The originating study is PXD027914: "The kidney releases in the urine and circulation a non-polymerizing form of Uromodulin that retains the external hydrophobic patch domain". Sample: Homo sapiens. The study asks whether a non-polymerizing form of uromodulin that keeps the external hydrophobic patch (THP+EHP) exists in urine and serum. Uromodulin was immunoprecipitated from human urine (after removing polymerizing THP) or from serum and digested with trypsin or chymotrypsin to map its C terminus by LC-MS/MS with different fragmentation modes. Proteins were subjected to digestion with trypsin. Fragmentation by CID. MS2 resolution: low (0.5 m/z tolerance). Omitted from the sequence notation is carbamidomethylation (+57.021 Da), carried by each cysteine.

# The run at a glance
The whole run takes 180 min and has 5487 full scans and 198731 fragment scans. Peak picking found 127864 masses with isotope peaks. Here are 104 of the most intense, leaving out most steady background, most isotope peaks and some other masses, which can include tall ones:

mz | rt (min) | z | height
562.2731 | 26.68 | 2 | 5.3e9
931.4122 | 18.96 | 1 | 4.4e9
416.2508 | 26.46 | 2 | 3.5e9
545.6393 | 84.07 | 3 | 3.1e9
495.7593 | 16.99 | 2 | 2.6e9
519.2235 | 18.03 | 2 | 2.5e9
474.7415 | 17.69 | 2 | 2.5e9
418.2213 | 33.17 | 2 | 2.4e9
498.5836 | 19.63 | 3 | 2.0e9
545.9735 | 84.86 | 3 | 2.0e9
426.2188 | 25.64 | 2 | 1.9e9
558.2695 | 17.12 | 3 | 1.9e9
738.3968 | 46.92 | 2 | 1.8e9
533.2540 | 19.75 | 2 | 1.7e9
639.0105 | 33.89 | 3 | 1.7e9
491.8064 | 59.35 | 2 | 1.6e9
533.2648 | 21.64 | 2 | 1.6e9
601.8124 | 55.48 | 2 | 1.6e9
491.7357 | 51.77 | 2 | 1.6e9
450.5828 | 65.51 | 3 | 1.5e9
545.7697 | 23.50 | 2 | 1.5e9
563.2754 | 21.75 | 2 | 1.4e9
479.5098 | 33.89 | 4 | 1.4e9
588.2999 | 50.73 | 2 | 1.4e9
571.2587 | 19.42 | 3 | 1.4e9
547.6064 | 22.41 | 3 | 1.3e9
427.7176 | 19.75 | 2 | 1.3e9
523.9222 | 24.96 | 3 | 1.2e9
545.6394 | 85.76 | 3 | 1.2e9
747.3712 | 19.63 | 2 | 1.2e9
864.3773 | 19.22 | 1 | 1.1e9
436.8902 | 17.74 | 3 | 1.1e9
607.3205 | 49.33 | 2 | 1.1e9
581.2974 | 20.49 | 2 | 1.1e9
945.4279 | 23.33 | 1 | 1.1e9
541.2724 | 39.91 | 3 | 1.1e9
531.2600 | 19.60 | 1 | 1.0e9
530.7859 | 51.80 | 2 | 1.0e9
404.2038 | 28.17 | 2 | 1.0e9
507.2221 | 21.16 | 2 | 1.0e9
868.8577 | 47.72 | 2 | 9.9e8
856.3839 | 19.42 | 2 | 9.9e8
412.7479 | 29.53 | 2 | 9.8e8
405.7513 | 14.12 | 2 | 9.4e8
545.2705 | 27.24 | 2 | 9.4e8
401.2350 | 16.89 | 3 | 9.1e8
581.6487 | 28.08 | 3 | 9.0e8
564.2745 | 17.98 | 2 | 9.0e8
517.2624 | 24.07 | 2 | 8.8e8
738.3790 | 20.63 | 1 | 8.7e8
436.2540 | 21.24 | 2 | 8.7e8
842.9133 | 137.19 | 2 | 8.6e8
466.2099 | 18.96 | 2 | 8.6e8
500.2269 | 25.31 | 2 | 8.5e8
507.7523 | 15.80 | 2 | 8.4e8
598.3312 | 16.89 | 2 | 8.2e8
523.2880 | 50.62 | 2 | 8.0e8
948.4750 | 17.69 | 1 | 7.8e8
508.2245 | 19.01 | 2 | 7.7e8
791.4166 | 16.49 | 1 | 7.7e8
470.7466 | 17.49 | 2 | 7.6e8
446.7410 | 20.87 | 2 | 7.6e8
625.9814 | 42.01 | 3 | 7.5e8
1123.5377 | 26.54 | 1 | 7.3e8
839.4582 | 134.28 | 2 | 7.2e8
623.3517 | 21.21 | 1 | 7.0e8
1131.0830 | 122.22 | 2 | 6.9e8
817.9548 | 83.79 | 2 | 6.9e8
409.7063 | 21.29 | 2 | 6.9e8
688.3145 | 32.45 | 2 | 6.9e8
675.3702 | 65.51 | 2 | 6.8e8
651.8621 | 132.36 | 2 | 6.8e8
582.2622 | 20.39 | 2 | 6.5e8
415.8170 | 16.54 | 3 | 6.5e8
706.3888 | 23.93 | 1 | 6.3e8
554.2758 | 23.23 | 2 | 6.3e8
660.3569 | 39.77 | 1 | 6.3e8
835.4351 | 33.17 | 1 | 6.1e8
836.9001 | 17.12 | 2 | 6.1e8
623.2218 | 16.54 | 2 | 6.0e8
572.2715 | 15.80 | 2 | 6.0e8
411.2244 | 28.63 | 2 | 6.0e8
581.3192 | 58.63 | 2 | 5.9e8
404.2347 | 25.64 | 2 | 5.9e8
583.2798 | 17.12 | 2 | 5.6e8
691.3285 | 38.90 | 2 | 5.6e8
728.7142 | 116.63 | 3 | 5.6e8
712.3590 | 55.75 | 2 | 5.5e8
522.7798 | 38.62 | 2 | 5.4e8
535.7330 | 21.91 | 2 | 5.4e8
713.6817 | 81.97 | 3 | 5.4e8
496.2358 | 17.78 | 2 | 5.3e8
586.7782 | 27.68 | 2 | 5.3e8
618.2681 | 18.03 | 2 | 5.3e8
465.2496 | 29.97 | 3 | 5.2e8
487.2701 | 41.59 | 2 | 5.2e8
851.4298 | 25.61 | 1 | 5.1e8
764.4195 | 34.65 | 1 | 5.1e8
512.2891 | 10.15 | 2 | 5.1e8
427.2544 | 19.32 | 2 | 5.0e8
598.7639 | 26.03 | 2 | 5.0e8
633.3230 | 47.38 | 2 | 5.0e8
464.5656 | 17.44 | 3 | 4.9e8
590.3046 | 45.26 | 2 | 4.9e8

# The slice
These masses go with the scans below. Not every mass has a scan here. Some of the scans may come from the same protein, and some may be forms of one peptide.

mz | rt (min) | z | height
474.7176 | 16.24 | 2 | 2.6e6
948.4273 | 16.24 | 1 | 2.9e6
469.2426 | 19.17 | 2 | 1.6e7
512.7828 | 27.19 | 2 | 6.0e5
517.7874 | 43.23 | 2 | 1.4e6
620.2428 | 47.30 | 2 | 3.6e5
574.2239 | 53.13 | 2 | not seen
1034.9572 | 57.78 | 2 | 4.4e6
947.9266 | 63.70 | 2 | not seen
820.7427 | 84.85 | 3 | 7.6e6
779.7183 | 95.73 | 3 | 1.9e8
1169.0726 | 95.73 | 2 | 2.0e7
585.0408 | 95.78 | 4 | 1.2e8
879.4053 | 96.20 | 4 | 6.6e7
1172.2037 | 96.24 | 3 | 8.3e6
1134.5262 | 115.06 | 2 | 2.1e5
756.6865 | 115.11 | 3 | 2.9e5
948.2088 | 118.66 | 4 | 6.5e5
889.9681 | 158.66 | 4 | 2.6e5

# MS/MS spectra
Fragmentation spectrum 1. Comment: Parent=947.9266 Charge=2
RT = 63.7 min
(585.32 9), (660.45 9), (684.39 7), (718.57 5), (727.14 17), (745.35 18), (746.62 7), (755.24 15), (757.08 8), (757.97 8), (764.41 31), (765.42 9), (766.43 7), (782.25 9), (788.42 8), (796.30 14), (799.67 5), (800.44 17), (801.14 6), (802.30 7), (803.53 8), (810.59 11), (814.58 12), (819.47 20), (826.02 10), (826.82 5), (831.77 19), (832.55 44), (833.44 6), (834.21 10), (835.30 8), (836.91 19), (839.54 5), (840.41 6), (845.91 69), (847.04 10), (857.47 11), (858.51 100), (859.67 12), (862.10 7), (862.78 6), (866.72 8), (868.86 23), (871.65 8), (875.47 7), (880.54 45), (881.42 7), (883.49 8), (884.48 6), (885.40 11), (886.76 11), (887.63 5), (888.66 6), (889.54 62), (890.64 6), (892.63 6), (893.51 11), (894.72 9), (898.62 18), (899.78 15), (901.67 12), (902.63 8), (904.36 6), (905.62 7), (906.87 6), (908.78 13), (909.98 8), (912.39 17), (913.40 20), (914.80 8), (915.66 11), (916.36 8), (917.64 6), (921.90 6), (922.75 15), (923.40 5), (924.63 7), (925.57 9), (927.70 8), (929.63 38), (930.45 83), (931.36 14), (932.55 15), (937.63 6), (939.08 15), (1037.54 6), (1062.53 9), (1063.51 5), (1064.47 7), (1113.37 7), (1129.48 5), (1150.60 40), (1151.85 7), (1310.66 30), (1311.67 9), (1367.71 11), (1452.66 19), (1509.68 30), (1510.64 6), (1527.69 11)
Likeliest peptide: SAVQGPPERDLCGCYSV
Match confidence: confident, 99%
From: Immunoglobulin heavy constant alpha 1 (IGHA1, P01876) (or a close relative)
Annotation: {"585.32": "y5", "745.35": "y6", "858.51": "y7", "1129.48": "y9", "1452.66": "y12", "1509.68": "y13", "819.47": "y14^2", "766.43": "b8", "1037.54": "b10", "1150.60": "b11", "1310.66": "b12", "1367.71": "b13", "1527.69": "b14", "764.41": "b14^2", "845.91": "b15^2", "889.54": "b16^2", "840.41": "y7-H2O", "939.08": "prec-H2O^2", "859.67": "y7+i", "1311.67": "b12+i"}

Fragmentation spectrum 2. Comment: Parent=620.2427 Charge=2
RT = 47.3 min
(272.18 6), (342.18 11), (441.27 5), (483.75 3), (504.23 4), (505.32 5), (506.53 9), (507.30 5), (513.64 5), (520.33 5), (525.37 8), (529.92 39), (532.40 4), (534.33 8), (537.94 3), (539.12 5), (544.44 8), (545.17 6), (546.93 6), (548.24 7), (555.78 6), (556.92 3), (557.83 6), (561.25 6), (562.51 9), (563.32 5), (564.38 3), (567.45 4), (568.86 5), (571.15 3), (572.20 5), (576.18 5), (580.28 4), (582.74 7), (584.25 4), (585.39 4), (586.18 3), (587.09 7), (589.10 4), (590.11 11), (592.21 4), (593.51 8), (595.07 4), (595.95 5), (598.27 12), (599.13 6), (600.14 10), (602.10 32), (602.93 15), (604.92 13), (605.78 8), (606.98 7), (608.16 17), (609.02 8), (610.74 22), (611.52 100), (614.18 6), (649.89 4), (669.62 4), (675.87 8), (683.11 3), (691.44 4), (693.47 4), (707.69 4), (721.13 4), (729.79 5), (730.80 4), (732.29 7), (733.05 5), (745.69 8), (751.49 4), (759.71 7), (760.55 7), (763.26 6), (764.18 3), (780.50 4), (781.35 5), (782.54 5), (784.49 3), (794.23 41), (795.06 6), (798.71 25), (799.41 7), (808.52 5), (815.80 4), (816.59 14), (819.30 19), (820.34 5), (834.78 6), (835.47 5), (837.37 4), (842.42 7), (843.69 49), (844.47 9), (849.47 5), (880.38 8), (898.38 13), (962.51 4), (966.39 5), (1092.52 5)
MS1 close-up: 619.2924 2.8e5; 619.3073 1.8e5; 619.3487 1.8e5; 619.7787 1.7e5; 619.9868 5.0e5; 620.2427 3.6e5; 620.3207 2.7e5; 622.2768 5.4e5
Likeliest peptide: GDTFSCMVGHE
Match confidence: confident, 99%
From: Immunoglobulin heavy constant alpha 1 (IGHA1, P01876)
Annotation: {"342.18": "y3", "441.27": "y4", "572.20": "y5", "732.29": "y6", "819.30": "y7", "966.39": "y8", "534.33": "y9^2", "799.41": "b7", "898.38": "b8", "1092.52": "b10", "525.37": "y9-H2O^2", "781.35": "b7-H2O", "880.38": "b8-H2O", "611.52": "prec-H2O^2", "820.34": "y7+i"}

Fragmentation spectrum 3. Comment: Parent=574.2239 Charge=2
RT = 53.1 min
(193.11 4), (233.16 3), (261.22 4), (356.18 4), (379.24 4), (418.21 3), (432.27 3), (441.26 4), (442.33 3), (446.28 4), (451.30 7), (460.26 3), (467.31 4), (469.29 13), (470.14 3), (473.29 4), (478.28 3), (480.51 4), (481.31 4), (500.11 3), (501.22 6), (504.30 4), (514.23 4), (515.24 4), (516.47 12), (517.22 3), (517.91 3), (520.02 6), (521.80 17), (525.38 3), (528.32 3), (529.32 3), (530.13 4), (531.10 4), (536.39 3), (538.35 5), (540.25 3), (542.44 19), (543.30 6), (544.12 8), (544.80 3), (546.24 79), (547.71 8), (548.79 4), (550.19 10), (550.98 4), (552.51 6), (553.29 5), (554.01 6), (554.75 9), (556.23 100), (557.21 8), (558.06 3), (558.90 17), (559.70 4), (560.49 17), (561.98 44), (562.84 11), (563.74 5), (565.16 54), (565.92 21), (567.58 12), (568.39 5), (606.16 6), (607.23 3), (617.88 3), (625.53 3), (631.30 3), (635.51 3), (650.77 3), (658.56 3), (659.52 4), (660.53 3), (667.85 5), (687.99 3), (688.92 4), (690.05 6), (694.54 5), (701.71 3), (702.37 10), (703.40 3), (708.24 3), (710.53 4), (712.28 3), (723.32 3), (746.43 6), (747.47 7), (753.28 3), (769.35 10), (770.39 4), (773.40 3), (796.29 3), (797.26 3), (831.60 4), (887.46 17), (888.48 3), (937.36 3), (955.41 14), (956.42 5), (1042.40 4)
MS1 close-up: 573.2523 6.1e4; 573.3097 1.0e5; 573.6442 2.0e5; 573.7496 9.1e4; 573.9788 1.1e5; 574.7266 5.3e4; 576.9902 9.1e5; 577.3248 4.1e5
Likeliest peptide: DLCGCYSVSS
Match confidence: leaning, 70%
From: Immunoglobulin heavy constant alpha 1 (IGHA1, P01876) (or a close relative), if the peptide is right
Annotation: {"193.11": "y2", "379.24": "y4", "542.44": "y5", "702.37": "y6", "446.28": "b4", "769.35": "b6", "955.41": "b8", "1042.40": "b9", "418.21": "a4", "565.16": "prec-H2O^2", "543.30": "y5+i", "703.40": "y6+i", "770.39": "b6+i", "956.42": "b8+i"}

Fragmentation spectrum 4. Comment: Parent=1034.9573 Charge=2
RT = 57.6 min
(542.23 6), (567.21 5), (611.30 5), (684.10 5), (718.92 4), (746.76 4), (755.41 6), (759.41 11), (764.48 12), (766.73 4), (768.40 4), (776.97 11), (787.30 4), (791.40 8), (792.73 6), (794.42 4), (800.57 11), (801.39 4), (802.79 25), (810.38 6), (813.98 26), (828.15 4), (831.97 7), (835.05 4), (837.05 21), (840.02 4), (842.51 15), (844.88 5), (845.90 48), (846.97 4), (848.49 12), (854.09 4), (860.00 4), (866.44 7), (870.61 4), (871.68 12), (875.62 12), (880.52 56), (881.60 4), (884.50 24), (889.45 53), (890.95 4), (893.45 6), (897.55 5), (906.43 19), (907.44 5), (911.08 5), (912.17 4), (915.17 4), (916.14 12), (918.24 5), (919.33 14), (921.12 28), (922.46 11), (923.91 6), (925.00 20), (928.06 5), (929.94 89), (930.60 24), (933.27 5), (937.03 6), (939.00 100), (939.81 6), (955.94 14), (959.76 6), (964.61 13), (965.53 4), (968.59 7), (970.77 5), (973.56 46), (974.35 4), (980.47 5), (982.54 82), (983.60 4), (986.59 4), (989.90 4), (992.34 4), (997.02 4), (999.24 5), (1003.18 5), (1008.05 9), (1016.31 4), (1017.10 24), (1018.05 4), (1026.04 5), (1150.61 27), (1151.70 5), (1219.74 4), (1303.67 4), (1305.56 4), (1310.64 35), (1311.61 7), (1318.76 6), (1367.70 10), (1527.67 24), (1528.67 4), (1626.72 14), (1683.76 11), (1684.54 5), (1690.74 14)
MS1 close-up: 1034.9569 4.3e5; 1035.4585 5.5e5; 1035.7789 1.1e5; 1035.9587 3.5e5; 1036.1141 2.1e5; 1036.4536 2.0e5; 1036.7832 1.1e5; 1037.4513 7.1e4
Against scan 1, the neutral mass is about 174.06 Da heavier. Recurring here: scan 1's b11, b12, b13, b14, b14^2, b15^2 and b16^2. Moved by the same mass: that scan's y5 to 759.41 (y7 here), y6 to 919.33 (y8 here), y9 to 1303.67 (y11 here), y12 to 1626.72 (y14 here), y13 to 1683.76 (y15 here).
Likeliest peptide: SAVQGPPERDLCGCYSVSS
Match confidence: confident, 99%
From: Immunoglobulin heavy constant alpha 1 (IGHA1, P01876) (or a close relative)
Annotation: {"542.23": "y5", "759.41": "y7", "919.33": "y8", "1303.67": "y11", "1626.72": "y14", "813.98": "y14^2", "1683.76": "y15", "842.51": "y15^2", "906.43": "y16^2", "955.94": "y17^2", "922.46": "b9", "1150.61": "b11", "1310.64": "b12", "1367.70": "b13", "1527.67": "b14", "764.48": "b14^2", "1690.74": "b15", "845.90": "b15^2", "889.45": "b16^2", "939.00": "b17^2", "880.52": "b16-H2O^2", "929.94": "b17-H2O^2", "973.56": "b18-H2O^2", "982.54": "b18^2 or y18-H2O^2", "1151.70": "b11+i", "1311.61": "b12+i", "1528.67": "b14+i"}

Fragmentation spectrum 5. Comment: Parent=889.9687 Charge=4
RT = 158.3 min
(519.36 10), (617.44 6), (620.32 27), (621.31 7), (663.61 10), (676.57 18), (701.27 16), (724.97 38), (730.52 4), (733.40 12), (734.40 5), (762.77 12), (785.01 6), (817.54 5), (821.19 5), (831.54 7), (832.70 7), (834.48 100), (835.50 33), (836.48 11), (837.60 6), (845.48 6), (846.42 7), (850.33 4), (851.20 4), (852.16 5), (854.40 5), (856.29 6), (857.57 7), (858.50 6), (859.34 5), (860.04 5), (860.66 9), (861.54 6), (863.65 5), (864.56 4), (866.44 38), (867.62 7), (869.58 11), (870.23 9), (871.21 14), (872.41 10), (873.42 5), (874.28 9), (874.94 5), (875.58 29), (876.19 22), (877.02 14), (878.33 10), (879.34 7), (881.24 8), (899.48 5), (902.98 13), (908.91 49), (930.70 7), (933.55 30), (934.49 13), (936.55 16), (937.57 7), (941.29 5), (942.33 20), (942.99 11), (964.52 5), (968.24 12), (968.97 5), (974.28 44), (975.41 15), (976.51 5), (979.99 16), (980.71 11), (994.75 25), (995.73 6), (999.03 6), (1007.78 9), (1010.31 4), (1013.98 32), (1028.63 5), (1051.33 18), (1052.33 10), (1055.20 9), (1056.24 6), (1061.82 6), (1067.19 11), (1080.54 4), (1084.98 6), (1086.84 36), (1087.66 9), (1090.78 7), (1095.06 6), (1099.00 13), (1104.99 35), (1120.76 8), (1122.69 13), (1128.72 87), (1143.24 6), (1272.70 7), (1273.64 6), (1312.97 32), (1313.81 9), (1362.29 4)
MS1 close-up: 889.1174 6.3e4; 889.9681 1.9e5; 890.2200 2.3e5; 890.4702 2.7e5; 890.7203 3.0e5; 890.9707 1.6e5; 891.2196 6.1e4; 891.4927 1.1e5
Likeliest peptide: SGNTFRPEVHLLPPPSEELALN(-17.03)ELVTLTCLAR
Match confidence: leaning, 70%
From: Immunoglobulin heavy constant alpha 1 (IGHA1, P01876) (or a close relative), if the peptide is right
Annotation: {"519.36": "y4", "620.32": "y5", "733.40": "y6", "834.48": "y7", "933.55": "y8", "1272.70": "y11", "1055.20": "y19^2", "676.57": "b12^2", "994.75": "b18^2", "1051.33": "b19^2", "701.27": "b19^3", "1086.84": "b20^2", "1143.24": "b21^2", "762.77": "b21^3", "1312.97": "b24^2", "1362.29": "b25^2", "908.91": "b25^3", "942.33": "b26^3", "1013.98": "b28^3", "1104.99": "b30^3", "1128.72": "b31^3", "1028.63": "y9-H2O", "663.61": "b18^3 or b6", "724.97": "b13^2 or b20^3", "621.31": "y5+i", "734.40": "y6+i", "835.50": "y7+i", "934.49": "y8+i", "1273.64": "y11+i"}

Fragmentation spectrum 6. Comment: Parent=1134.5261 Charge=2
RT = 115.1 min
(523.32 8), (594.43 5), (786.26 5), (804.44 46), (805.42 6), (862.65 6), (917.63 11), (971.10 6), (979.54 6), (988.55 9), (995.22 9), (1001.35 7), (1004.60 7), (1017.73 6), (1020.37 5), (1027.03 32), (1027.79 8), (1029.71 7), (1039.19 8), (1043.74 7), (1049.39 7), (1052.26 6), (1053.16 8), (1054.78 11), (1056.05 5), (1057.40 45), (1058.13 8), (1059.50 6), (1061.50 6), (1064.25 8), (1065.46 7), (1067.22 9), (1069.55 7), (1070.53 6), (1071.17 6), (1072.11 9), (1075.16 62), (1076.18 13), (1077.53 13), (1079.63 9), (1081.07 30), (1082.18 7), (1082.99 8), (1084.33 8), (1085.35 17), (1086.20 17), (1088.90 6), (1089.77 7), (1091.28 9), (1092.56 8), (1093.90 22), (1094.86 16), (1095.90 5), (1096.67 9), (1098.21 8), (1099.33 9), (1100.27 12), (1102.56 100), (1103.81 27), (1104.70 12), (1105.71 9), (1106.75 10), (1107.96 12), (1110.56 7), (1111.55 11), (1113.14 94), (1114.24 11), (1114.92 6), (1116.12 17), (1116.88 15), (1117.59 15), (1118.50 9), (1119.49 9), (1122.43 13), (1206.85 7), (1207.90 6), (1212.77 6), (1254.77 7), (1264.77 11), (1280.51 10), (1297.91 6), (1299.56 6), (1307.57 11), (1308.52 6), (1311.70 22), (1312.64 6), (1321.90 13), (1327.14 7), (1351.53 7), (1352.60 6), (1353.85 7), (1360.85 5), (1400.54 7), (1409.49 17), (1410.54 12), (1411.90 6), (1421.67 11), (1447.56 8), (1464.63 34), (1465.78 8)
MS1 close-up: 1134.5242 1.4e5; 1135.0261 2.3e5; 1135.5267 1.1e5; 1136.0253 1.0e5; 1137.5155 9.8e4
Likeliest peptide: (+43.01)-GDTFSCM(+15.99)VGHEALPLAFTQK
Match confidence: fairly confident, 85%
From: Immunoglobulin heavy constant alpha 1 (IGHA1, P01876)
Annotation: {"523.32": "y4", "594.43": "y5", "804.44": "y7", "917.63": "y8", "988.55": "y9", "1117.59": "y10", "1254.77": "y11", "1311.70": "y12", "1027.03": "y18^2", "1280.51": "b11", "1351.53": "b12", "1464.63": "b13", "805.42": "y7+i", "1118.50": "y10+i", "1312.64": "y12+i", "1352.60": "b12+i", "1465.78": "b13+i"}

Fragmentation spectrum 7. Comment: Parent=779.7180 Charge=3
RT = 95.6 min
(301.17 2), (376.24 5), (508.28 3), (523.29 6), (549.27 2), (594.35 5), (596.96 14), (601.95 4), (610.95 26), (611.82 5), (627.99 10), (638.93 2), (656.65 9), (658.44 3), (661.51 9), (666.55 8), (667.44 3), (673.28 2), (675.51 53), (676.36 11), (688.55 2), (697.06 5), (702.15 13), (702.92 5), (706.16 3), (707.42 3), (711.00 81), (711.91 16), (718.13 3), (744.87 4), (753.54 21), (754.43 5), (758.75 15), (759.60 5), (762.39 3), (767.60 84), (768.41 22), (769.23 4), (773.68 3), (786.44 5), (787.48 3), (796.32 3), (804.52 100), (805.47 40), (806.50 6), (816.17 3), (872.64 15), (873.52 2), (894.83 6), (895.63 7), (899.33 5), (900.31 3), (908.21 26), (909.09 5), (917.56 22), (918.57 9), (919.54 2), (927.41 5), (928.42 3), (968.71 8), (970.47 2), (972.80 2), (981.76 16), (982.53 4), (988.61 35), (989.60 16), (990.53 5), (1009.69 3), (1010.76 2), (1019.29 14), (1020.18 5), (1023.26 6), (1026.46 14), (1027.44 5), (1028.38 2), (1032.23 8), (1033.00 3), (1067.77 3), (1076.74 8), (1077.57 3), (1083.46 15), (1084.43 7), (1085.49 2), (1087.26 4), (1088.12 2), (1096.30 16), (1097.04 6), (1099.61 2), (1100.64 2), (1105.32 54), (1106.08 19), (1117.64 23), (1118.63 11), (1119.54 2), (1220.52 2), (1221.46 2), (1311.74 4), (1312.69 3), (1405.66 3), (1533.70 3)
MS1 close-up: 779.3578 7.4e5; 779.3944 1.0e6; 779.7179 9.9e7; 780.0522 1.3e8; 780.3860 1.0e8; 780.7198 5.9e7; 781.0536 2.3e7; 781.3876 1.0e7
Relative to scan 6, this peptide measures about 69.09 Da heavier. Recurring here: scan 6's y4, y5, y7, y8, y9, y10 and y12. Moved by the same mass: that scan's b13 to 1533.70 (b14 here).
Likeliest peptide: KGDTFSCMVGHEALPLAFTQK
Match confidence: confident, 99%
From: Immunoglobulin heavy constant alpha 1 (IGHA1, P01876)
Annotation: {"376.24": "y3", "523.29": "y4", "594.35": "y5", "707.42": "y6", "804.52": "y7", "917.56": "y8", "988.61": "y9", "1117.64": "y10", "627.99": "y11^2", "1311.74": "y12", "656.65": "y12^2", "596.96": "y16^3", "1019.29": "y18^2", "1105.32": "y20^2", "301.17": "b3", "549.27": "b5", "796.32": "b7", "927.41": "b8", "1026.46": "b9", "1083.46": "b10", "1220.52": "b11", "610.95": "b11^2", "675.51": "b12^2", "711.00": "b13^2", "1533.70": "b14", "767.60": "b14^2", "872.64": "b16^2", "908.21": "b17^2", "981.76": "b18^2", "786.44": "y7-H2O", "1099.61": "y10-H2O", "702.15": "b13-H2O^2 or b13-NH3^2", "1096.30": "b20^2 or y20-H2O^2", "805.47": "y7+i", "918.57": "y8+i", "928.42": "b8+i", "989.60": "y9+i", "1027.44": "b9+i", "1084.43": "b10+i", "1118.63": "y10+i", "1312.69": "y12+i"}

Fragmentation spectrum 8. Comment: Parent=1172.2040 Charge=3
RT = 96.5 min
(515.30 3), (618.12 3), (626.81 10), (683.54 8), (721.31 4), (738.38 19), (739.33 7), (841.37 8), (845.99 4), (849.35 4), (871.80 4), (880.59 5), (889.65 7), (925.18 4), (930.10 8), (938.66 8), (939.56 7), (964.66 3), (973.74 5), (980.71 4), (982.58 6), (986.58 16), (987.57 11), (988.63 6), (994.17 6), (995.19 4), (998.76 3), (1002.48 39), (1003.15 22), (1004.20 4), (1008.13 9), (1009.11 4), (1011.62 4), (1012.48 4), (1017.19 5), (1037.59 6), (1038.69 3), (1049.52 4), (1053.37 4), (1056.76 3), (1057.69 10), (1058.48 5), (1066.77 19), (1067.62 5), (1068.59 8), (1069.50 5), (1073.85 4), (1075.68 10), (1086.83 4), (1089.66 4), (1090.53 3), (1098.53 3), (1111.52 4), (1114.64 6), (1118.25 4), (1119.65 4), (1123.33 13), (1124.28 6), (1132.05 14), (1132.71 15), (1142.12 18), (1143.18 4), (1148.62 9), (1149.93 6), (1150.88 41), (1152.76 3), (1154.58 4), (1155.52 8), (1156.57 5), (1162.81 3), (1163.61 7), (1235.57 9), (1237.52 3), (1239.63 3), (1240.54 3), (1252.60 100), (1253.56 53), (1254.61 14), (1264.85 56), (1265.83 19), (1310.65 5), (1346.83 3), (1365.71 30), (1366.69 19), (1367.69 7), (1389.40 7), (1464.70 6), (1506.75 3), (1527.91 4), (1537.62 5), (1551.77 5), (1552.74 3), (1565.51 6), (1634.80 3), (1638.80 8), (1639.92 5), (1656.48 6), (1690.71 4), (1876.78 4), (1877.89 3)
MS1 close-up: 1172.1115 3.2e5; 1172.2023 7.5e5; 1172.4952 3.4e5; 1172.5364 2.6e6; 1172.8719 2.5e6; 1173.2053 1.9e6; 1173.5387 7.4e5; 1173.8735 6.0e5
Likeliest peptide: SAVQGPPERDLCGCYSVSSVLPGCAEPWNHGK
Match confidence: confident, 99%
From: Immunoglobulin heavy constant alpha 1 (IGHA1, P01876)
Annotation: {"738.38": "y6", "1098.53": "y9", "1155.52": "y10", "1252.60": "y11", "626.81": "y11^2", "1365.71": "y12", "1464.70": "y13", "1551.77": "y14", "1638.80": "y15", "1239.63": "y22^2", "1037.59": "b10", "1310.65": "b12", "1690.71": "b15", "982.58": "b18^2", "1075.68": "b20^2", "1132.05": "b21^2", "1656.48": "b30^2", "1235.57": "y11-NH3", "1066.77": "b20-H2O^2", "1123.33": "b21-H2O^2", "938.66": "y8 or b17^2", "739.33": "y6+i", "1038.69": "b10+i", "1156.57": "y10+i", "1253.56": "y11+i", "1366.69": "y12+i", "1552.74": "y14+i", "1639.92": "y15+i"}

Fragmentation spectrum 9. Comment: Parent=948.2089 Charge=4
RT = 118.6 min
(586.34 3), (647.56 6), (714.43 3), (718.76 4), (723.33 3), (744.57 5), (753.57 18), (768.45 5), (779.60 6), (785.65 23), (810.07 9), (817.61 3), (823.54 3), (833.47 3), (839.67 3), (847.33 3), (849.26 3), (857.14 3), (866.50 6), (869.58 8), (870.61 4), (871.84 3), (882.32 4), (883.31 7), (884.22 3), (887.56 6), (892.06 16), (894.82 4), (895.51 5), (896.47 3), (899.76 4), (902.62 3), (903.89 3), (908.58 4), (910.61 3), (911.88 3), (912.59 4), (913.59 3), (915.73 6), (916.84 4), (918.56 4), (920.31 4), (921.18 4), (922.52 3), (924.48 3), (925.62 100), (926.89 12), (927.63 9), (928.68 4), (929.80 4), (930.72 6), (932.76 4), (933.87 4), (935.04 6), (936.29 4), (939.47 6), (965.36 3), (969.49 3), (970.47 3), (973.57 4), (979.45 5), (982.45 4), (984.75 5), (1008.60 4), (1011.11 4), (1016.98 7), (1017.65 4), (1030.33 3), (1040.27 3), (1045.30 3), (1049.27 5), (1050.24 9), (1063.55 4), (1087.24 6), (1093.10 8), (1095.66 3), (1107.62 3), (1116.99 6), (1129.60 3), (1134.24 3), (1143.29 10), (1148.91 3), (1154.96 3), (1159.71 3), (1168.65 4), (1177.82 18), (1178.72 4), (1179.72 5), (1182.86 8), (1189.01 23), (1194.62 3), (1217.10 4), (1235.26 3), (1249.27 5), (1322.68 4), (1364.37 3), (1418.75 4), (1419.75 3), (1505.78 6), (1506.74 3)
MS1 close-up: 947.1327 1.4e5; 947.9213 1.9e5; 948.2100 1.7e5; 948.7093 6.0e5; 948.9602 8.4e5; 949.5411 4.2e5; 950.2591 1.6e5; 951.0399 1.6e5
Likeliest peptide: LLSEAEVLDHSKNPCEDSFLPDTEGHTYVAFIR
Match confidence: confident, 99%
From: Protein O-linked-mannose beta-1,2-N-acetylglucosaminyltransferase 1 (POMGNT1, Q8WZA1)
Annotation: {"768.45": "y6", "869.58": "y7", "1063.55": "y9", "753.57": "y13^2", "810.07": "y14^2", "926.89": "y16^2", "1177.82": "y20^2", "785.65": "y20^3", "1050.24": "y27^3", "1093.10": "y28^3", "1189.01": "y31^3", "1107.62": "b10", "1194.62": "b11", "1322.68": "b12", "1143.29": "b20^2", "870.61": "y7+i"}

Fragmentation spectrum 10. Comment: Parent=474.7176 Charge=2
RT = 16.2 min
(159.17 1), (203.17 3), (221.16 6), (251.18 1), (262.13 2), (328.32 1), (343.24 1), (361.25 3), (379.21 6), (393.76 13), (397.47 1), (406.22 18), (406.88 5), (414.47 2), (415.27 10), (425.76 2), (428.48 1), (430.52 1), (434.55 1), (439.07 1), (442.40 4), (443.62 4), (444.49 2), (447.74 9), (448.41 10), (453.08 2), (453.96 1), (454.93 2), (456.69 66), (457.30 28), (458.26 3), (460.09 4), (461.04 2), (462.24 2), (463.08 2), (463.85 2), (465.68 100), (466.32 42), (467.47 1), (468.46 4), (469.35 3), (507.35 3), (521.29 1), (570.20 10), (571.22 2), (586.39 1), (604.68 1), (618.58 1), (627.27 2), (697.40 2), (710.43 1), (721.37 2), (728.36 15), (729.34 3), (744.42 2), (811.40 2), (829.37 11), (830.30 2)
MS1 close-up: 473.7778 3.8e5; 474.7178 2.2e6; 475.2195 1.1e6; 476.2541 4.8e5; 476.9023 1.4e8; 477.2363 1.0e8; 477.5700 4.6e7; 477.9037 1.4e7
Likeliest peptide: QEPSQGTTT
Match confidence: confident, 98%
From: Immunoglobulin heavy constant alpha 1 (IGHA1, P01876) (or a close relative)
Annotation: {"221.16": "y2", "379.21": "y4", "507.35": "y5", "570.20": "b5", "728.36": "b7", "829.37": "b8", "203.17": "y2-H2O", "361.25": "y4-H2O", "465.68": "prec-H2O^2", "571.22": "b5+i", "729.34": "b7+i", "830.30": "b8+i"}

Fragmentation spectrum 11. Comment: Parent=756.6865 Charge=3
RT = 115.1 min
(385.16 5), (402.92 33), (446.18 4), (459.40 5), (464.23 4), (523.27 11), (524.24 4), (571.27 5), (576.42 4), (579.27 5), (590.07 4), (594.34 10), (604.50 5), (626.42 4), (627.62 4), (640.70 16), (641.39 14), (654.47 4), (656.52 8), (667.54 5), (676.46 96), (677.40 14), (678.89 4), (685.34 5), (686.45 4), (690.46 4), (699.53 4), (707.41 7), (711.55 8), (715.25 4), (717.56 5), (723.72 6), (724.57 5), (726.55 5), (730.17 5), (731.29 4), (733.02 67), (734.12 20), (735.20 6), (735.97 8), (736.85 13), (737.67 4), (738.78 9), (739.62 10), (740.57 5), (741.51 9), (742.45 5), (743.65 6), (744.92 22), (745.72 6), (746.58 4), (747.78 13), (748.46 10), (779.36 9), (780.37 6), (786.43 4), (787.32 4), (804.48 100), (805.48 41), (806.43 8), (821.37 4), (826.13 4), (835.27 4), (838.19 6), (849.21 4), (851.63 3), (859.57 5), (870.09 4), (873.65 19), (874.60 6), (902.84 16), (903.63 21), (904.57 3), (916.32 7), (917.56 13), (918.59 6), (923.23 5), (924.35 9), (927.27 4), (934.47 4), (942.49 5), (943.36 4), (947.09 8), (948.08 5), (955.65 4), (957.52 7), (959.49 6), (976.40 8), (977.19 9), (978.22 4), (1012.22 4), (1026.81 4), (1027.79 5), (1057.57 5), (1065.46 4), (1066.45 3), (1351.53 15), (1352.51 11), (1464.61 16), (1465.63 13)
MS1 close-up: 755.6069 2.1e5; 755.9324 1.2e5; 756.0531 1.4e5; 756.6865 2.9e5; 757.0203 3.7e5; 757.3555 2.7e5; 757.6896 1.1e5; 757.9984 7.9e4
Same neutral mass as scan 6, in a different charge state and at about the same time. Recurring here: that scan's b12, b13, y4, y5, y7 and y8.
Likeliest peptide: (+43.01)-GDTFSCM(+15.99)VGHEALPLAFTQK
Match confidence: fairly confident, 85%
From: Immunoglobulin heavy constant alpha 1 (IGHA1, P01876)
Annotation: {"523.27": "y4", "594.34": "y5", "707.41": "y6", "804.48": "y7", "402.92": "y7^2", "917.56": "y8", "656.52": "y12^2", "779.36": "y14^2", "859.57": "y15^2", "902.84": "y16^2", "976.40": "y17^2", "464.23": "b4", "640.70": "b11^2", "1351.53": "b12", "676.46": "b12^2", "1464.61": "b13", "733.02": "b13^2", "873.65": "b16^2", "947.09": "b17^2", "786.43": "y7-H2O", "446.18": "b4-H2O", "524.24": "y4+i", "805.48": "y7+i", "918.59": "y8+i", "1352.51": "b12+i", "1465.63": "b13+i"}

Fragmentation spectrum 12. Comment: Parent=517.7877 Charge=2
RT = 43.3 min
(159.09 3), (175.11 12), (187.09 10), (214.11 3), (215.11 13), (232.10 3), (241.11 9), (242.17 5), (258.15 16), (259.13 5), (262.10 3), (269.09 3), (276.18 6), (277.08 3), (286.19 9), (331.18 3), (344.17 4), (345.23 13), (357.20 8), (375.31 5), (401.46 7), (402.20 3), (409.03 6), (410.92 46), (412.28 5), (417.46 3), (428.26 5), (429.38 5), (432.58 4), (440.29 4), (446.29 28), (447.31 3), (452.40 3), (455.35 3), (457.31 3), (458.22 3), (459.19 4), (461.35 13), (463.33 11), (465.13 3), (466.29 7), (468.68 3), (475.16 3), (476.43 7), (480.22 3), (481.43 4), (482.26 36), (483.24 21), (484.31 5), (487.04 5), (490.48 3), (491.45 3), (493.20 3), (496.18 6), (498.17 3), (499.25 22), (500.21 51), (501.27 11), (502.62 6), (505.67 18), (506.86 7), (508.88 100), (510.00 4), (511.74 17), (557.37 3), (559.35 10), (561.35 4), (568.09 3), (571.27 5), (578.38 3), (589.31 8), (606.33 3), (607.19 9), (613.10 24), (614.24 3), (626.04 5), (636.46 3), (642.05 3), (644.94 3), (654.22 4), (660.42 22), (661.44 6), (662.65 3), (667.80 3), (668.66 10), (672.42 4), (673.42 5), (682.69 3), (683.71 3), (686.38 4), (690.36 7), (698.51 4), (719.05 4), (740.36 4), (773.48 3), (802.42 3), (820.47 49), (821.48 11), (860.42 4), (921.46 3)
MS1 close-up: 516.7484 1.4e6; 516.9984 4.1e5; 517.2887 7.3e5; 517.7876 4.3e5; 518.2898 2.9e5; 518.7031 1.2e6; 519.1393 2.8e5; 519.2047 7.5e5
Likeliest peptide: LTCTLTGLR
Match confidence: confident, 99%
From: Immunoglobulin heavy constant alpha 1 (IGHA1, P01876) (or a close relative)
Annotation: {"175.11": "y1", "345.23": "y3", "446.29": "y4", "559.35": "y5", "660.42": "y6", "820.47": "y7", "410.92": "y7^2", "921.46": "y8", "461.35": "y8^2", "215.11": "b2", "589.31": "b5", "690.36": "b6", "860.42": "b8", "428.26": "y4-H2O", "802.42": "y7-H2O", "357.20": "b3-H2O", "458.22": "b4-H2O", "571.27": "b5-H2O", "672.42": "b6-H2O", "187.09": "a2", "508.88": "prec-H2O^2", "447.31": "y4+i", "661.44": "y6+i", "821.48": "y7+i"}

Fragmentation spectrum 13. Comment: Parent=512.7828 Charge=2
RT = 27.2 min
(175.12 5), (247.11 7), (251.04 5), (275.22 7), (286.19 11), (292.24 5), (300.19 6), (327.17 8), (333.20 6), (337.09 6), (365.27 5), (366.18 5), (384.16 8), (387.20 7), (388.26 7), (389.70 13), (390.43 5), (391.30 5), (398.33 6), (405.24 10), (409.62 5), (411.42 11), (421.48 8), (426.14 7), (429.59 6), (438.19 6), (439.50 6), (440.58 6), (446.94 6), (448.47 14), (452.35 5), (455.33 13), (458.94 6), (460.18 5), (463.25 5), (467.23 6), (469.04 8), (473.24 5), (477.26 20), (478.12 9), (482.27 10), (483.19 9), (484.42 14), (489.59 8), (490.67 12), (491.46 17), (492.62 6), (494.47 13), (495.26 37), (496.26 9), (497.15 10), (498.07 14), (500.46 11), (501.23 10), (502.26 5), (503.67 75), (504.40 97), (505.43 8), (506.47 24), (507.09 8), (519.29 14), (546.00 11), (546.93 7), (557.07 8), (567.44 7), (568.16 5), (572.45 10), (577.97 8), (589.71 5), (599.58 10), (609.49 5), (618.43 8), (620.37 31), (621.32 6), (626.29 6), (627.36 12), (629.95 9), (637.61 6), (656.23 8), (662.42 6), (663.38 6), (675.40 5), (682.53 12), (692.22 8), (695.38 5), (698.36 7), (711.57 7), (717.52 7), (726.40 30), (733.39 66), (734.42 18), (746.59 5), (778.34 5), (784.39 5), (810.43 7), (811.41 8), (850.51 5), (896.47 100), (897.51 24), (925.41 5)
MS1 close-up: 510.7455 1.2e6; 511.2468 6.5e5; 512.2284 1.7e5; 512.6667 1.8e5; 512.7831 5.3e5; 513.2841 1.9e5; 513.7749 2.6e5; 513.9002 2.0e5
Likeliest peptide: KYLTWASR
Match confidence: confident, 99%
From: Immunoglobulin heavy constant alpha 1 (IGHA1, P01876) (or a close relative)
Annotation: {"175.12": "y1", "333.20": "y3", "519.29": "y4", "620.37": "y5", "733.39": "y6", "896.47": "y7", "292.24": "b2", "405.24": "b3", "850.51": "b7", "275.22": "b2-NH3", "387.20": "b3-H2O", "388.26": "b3-NH3", "675.40": "b5-NH3", "503.67": "prec-H2O^2", "621.32": "y5+i", "734.42": "y6+i", "897.51": "y7+i"}

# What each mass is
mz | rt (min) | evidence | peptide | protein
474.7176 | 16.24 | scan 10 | QEPSQGTTT | IGHA1 (or a close relative)
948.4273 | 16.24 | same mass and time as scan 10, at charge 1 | QEPSQGTTT | IGHA1 (or a close relative)
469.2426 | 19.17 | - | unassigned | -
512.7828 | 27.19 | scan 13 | KYLTWASR | IGHA1 (or a close relative)
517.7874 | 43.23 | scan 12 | LTCTLTGLR | IGHA1 (or a close relative)
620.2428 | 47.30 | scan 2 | GDTFSCMVGHE | IGHA1
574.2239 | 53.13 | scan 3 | DLCGCYSVSS (uncertain) | IGHA1 (or a close relative), if the peptide is right
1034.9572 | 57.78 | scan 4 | SAVQGPPERDLCGCYSVSS | IGHA1 (or a close relative)
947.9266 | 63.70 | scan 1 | SAVQGPPERDLCGCYSV | IGHA1 (or a close relative)
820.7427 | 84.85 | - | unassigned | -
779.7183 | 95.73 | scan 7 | KGDTFSCMVGHEALPLAFTQK | IGHA1
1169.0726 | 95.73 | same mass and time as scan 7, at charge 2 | KGDTFSCMVGHEALPLAFTQK | IGHA1
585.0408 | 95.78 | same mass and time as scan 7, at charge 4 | KGDTFSCMVGHEALPLAFTQK | IGHA1
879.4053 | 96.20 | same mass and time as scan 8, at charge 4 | SAVQGPPERDLCGCYSVSSVLPGCAEPWNHGK | IGHA1
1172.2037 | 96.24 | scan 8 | SAVQGPPERDLCGCYSVSSVLPGCAEPWNHGK | IGHA1
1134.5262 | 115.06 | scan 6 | (+43.01)-GDTFSCM(+15.99)VGHEALPLAFTQK | IGHA1
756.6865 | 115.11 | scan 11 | (+43.01)-GDTFSCM(+15.99)VGHEALPLAFTQK | IGHA1
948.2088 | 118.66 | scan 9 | LLSEAEVLDHSKNPCEDSFLPDTEGHTYVAFIR | POMGNT1
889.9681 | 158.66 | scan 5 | SGNTFRPEVHLLPPPSEELALN(-17.03)ELVTLTCLAR (uncertain) | IGHA1 (or a close relative), if the peptide is right

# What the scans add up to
- Scans 1, 2, 4, 6, 7, 8, 10, 11, 12 and 13: 9 peptides of Immunoglobulin heavy constant alpha 1 (IGHA1, P01876). These scans cover residues 145-153, 169-200, 275-291 and 307-327 of its 398 residues. 5 of the peptides could also come from a close relative. Scans 3 and 5 may belong here too.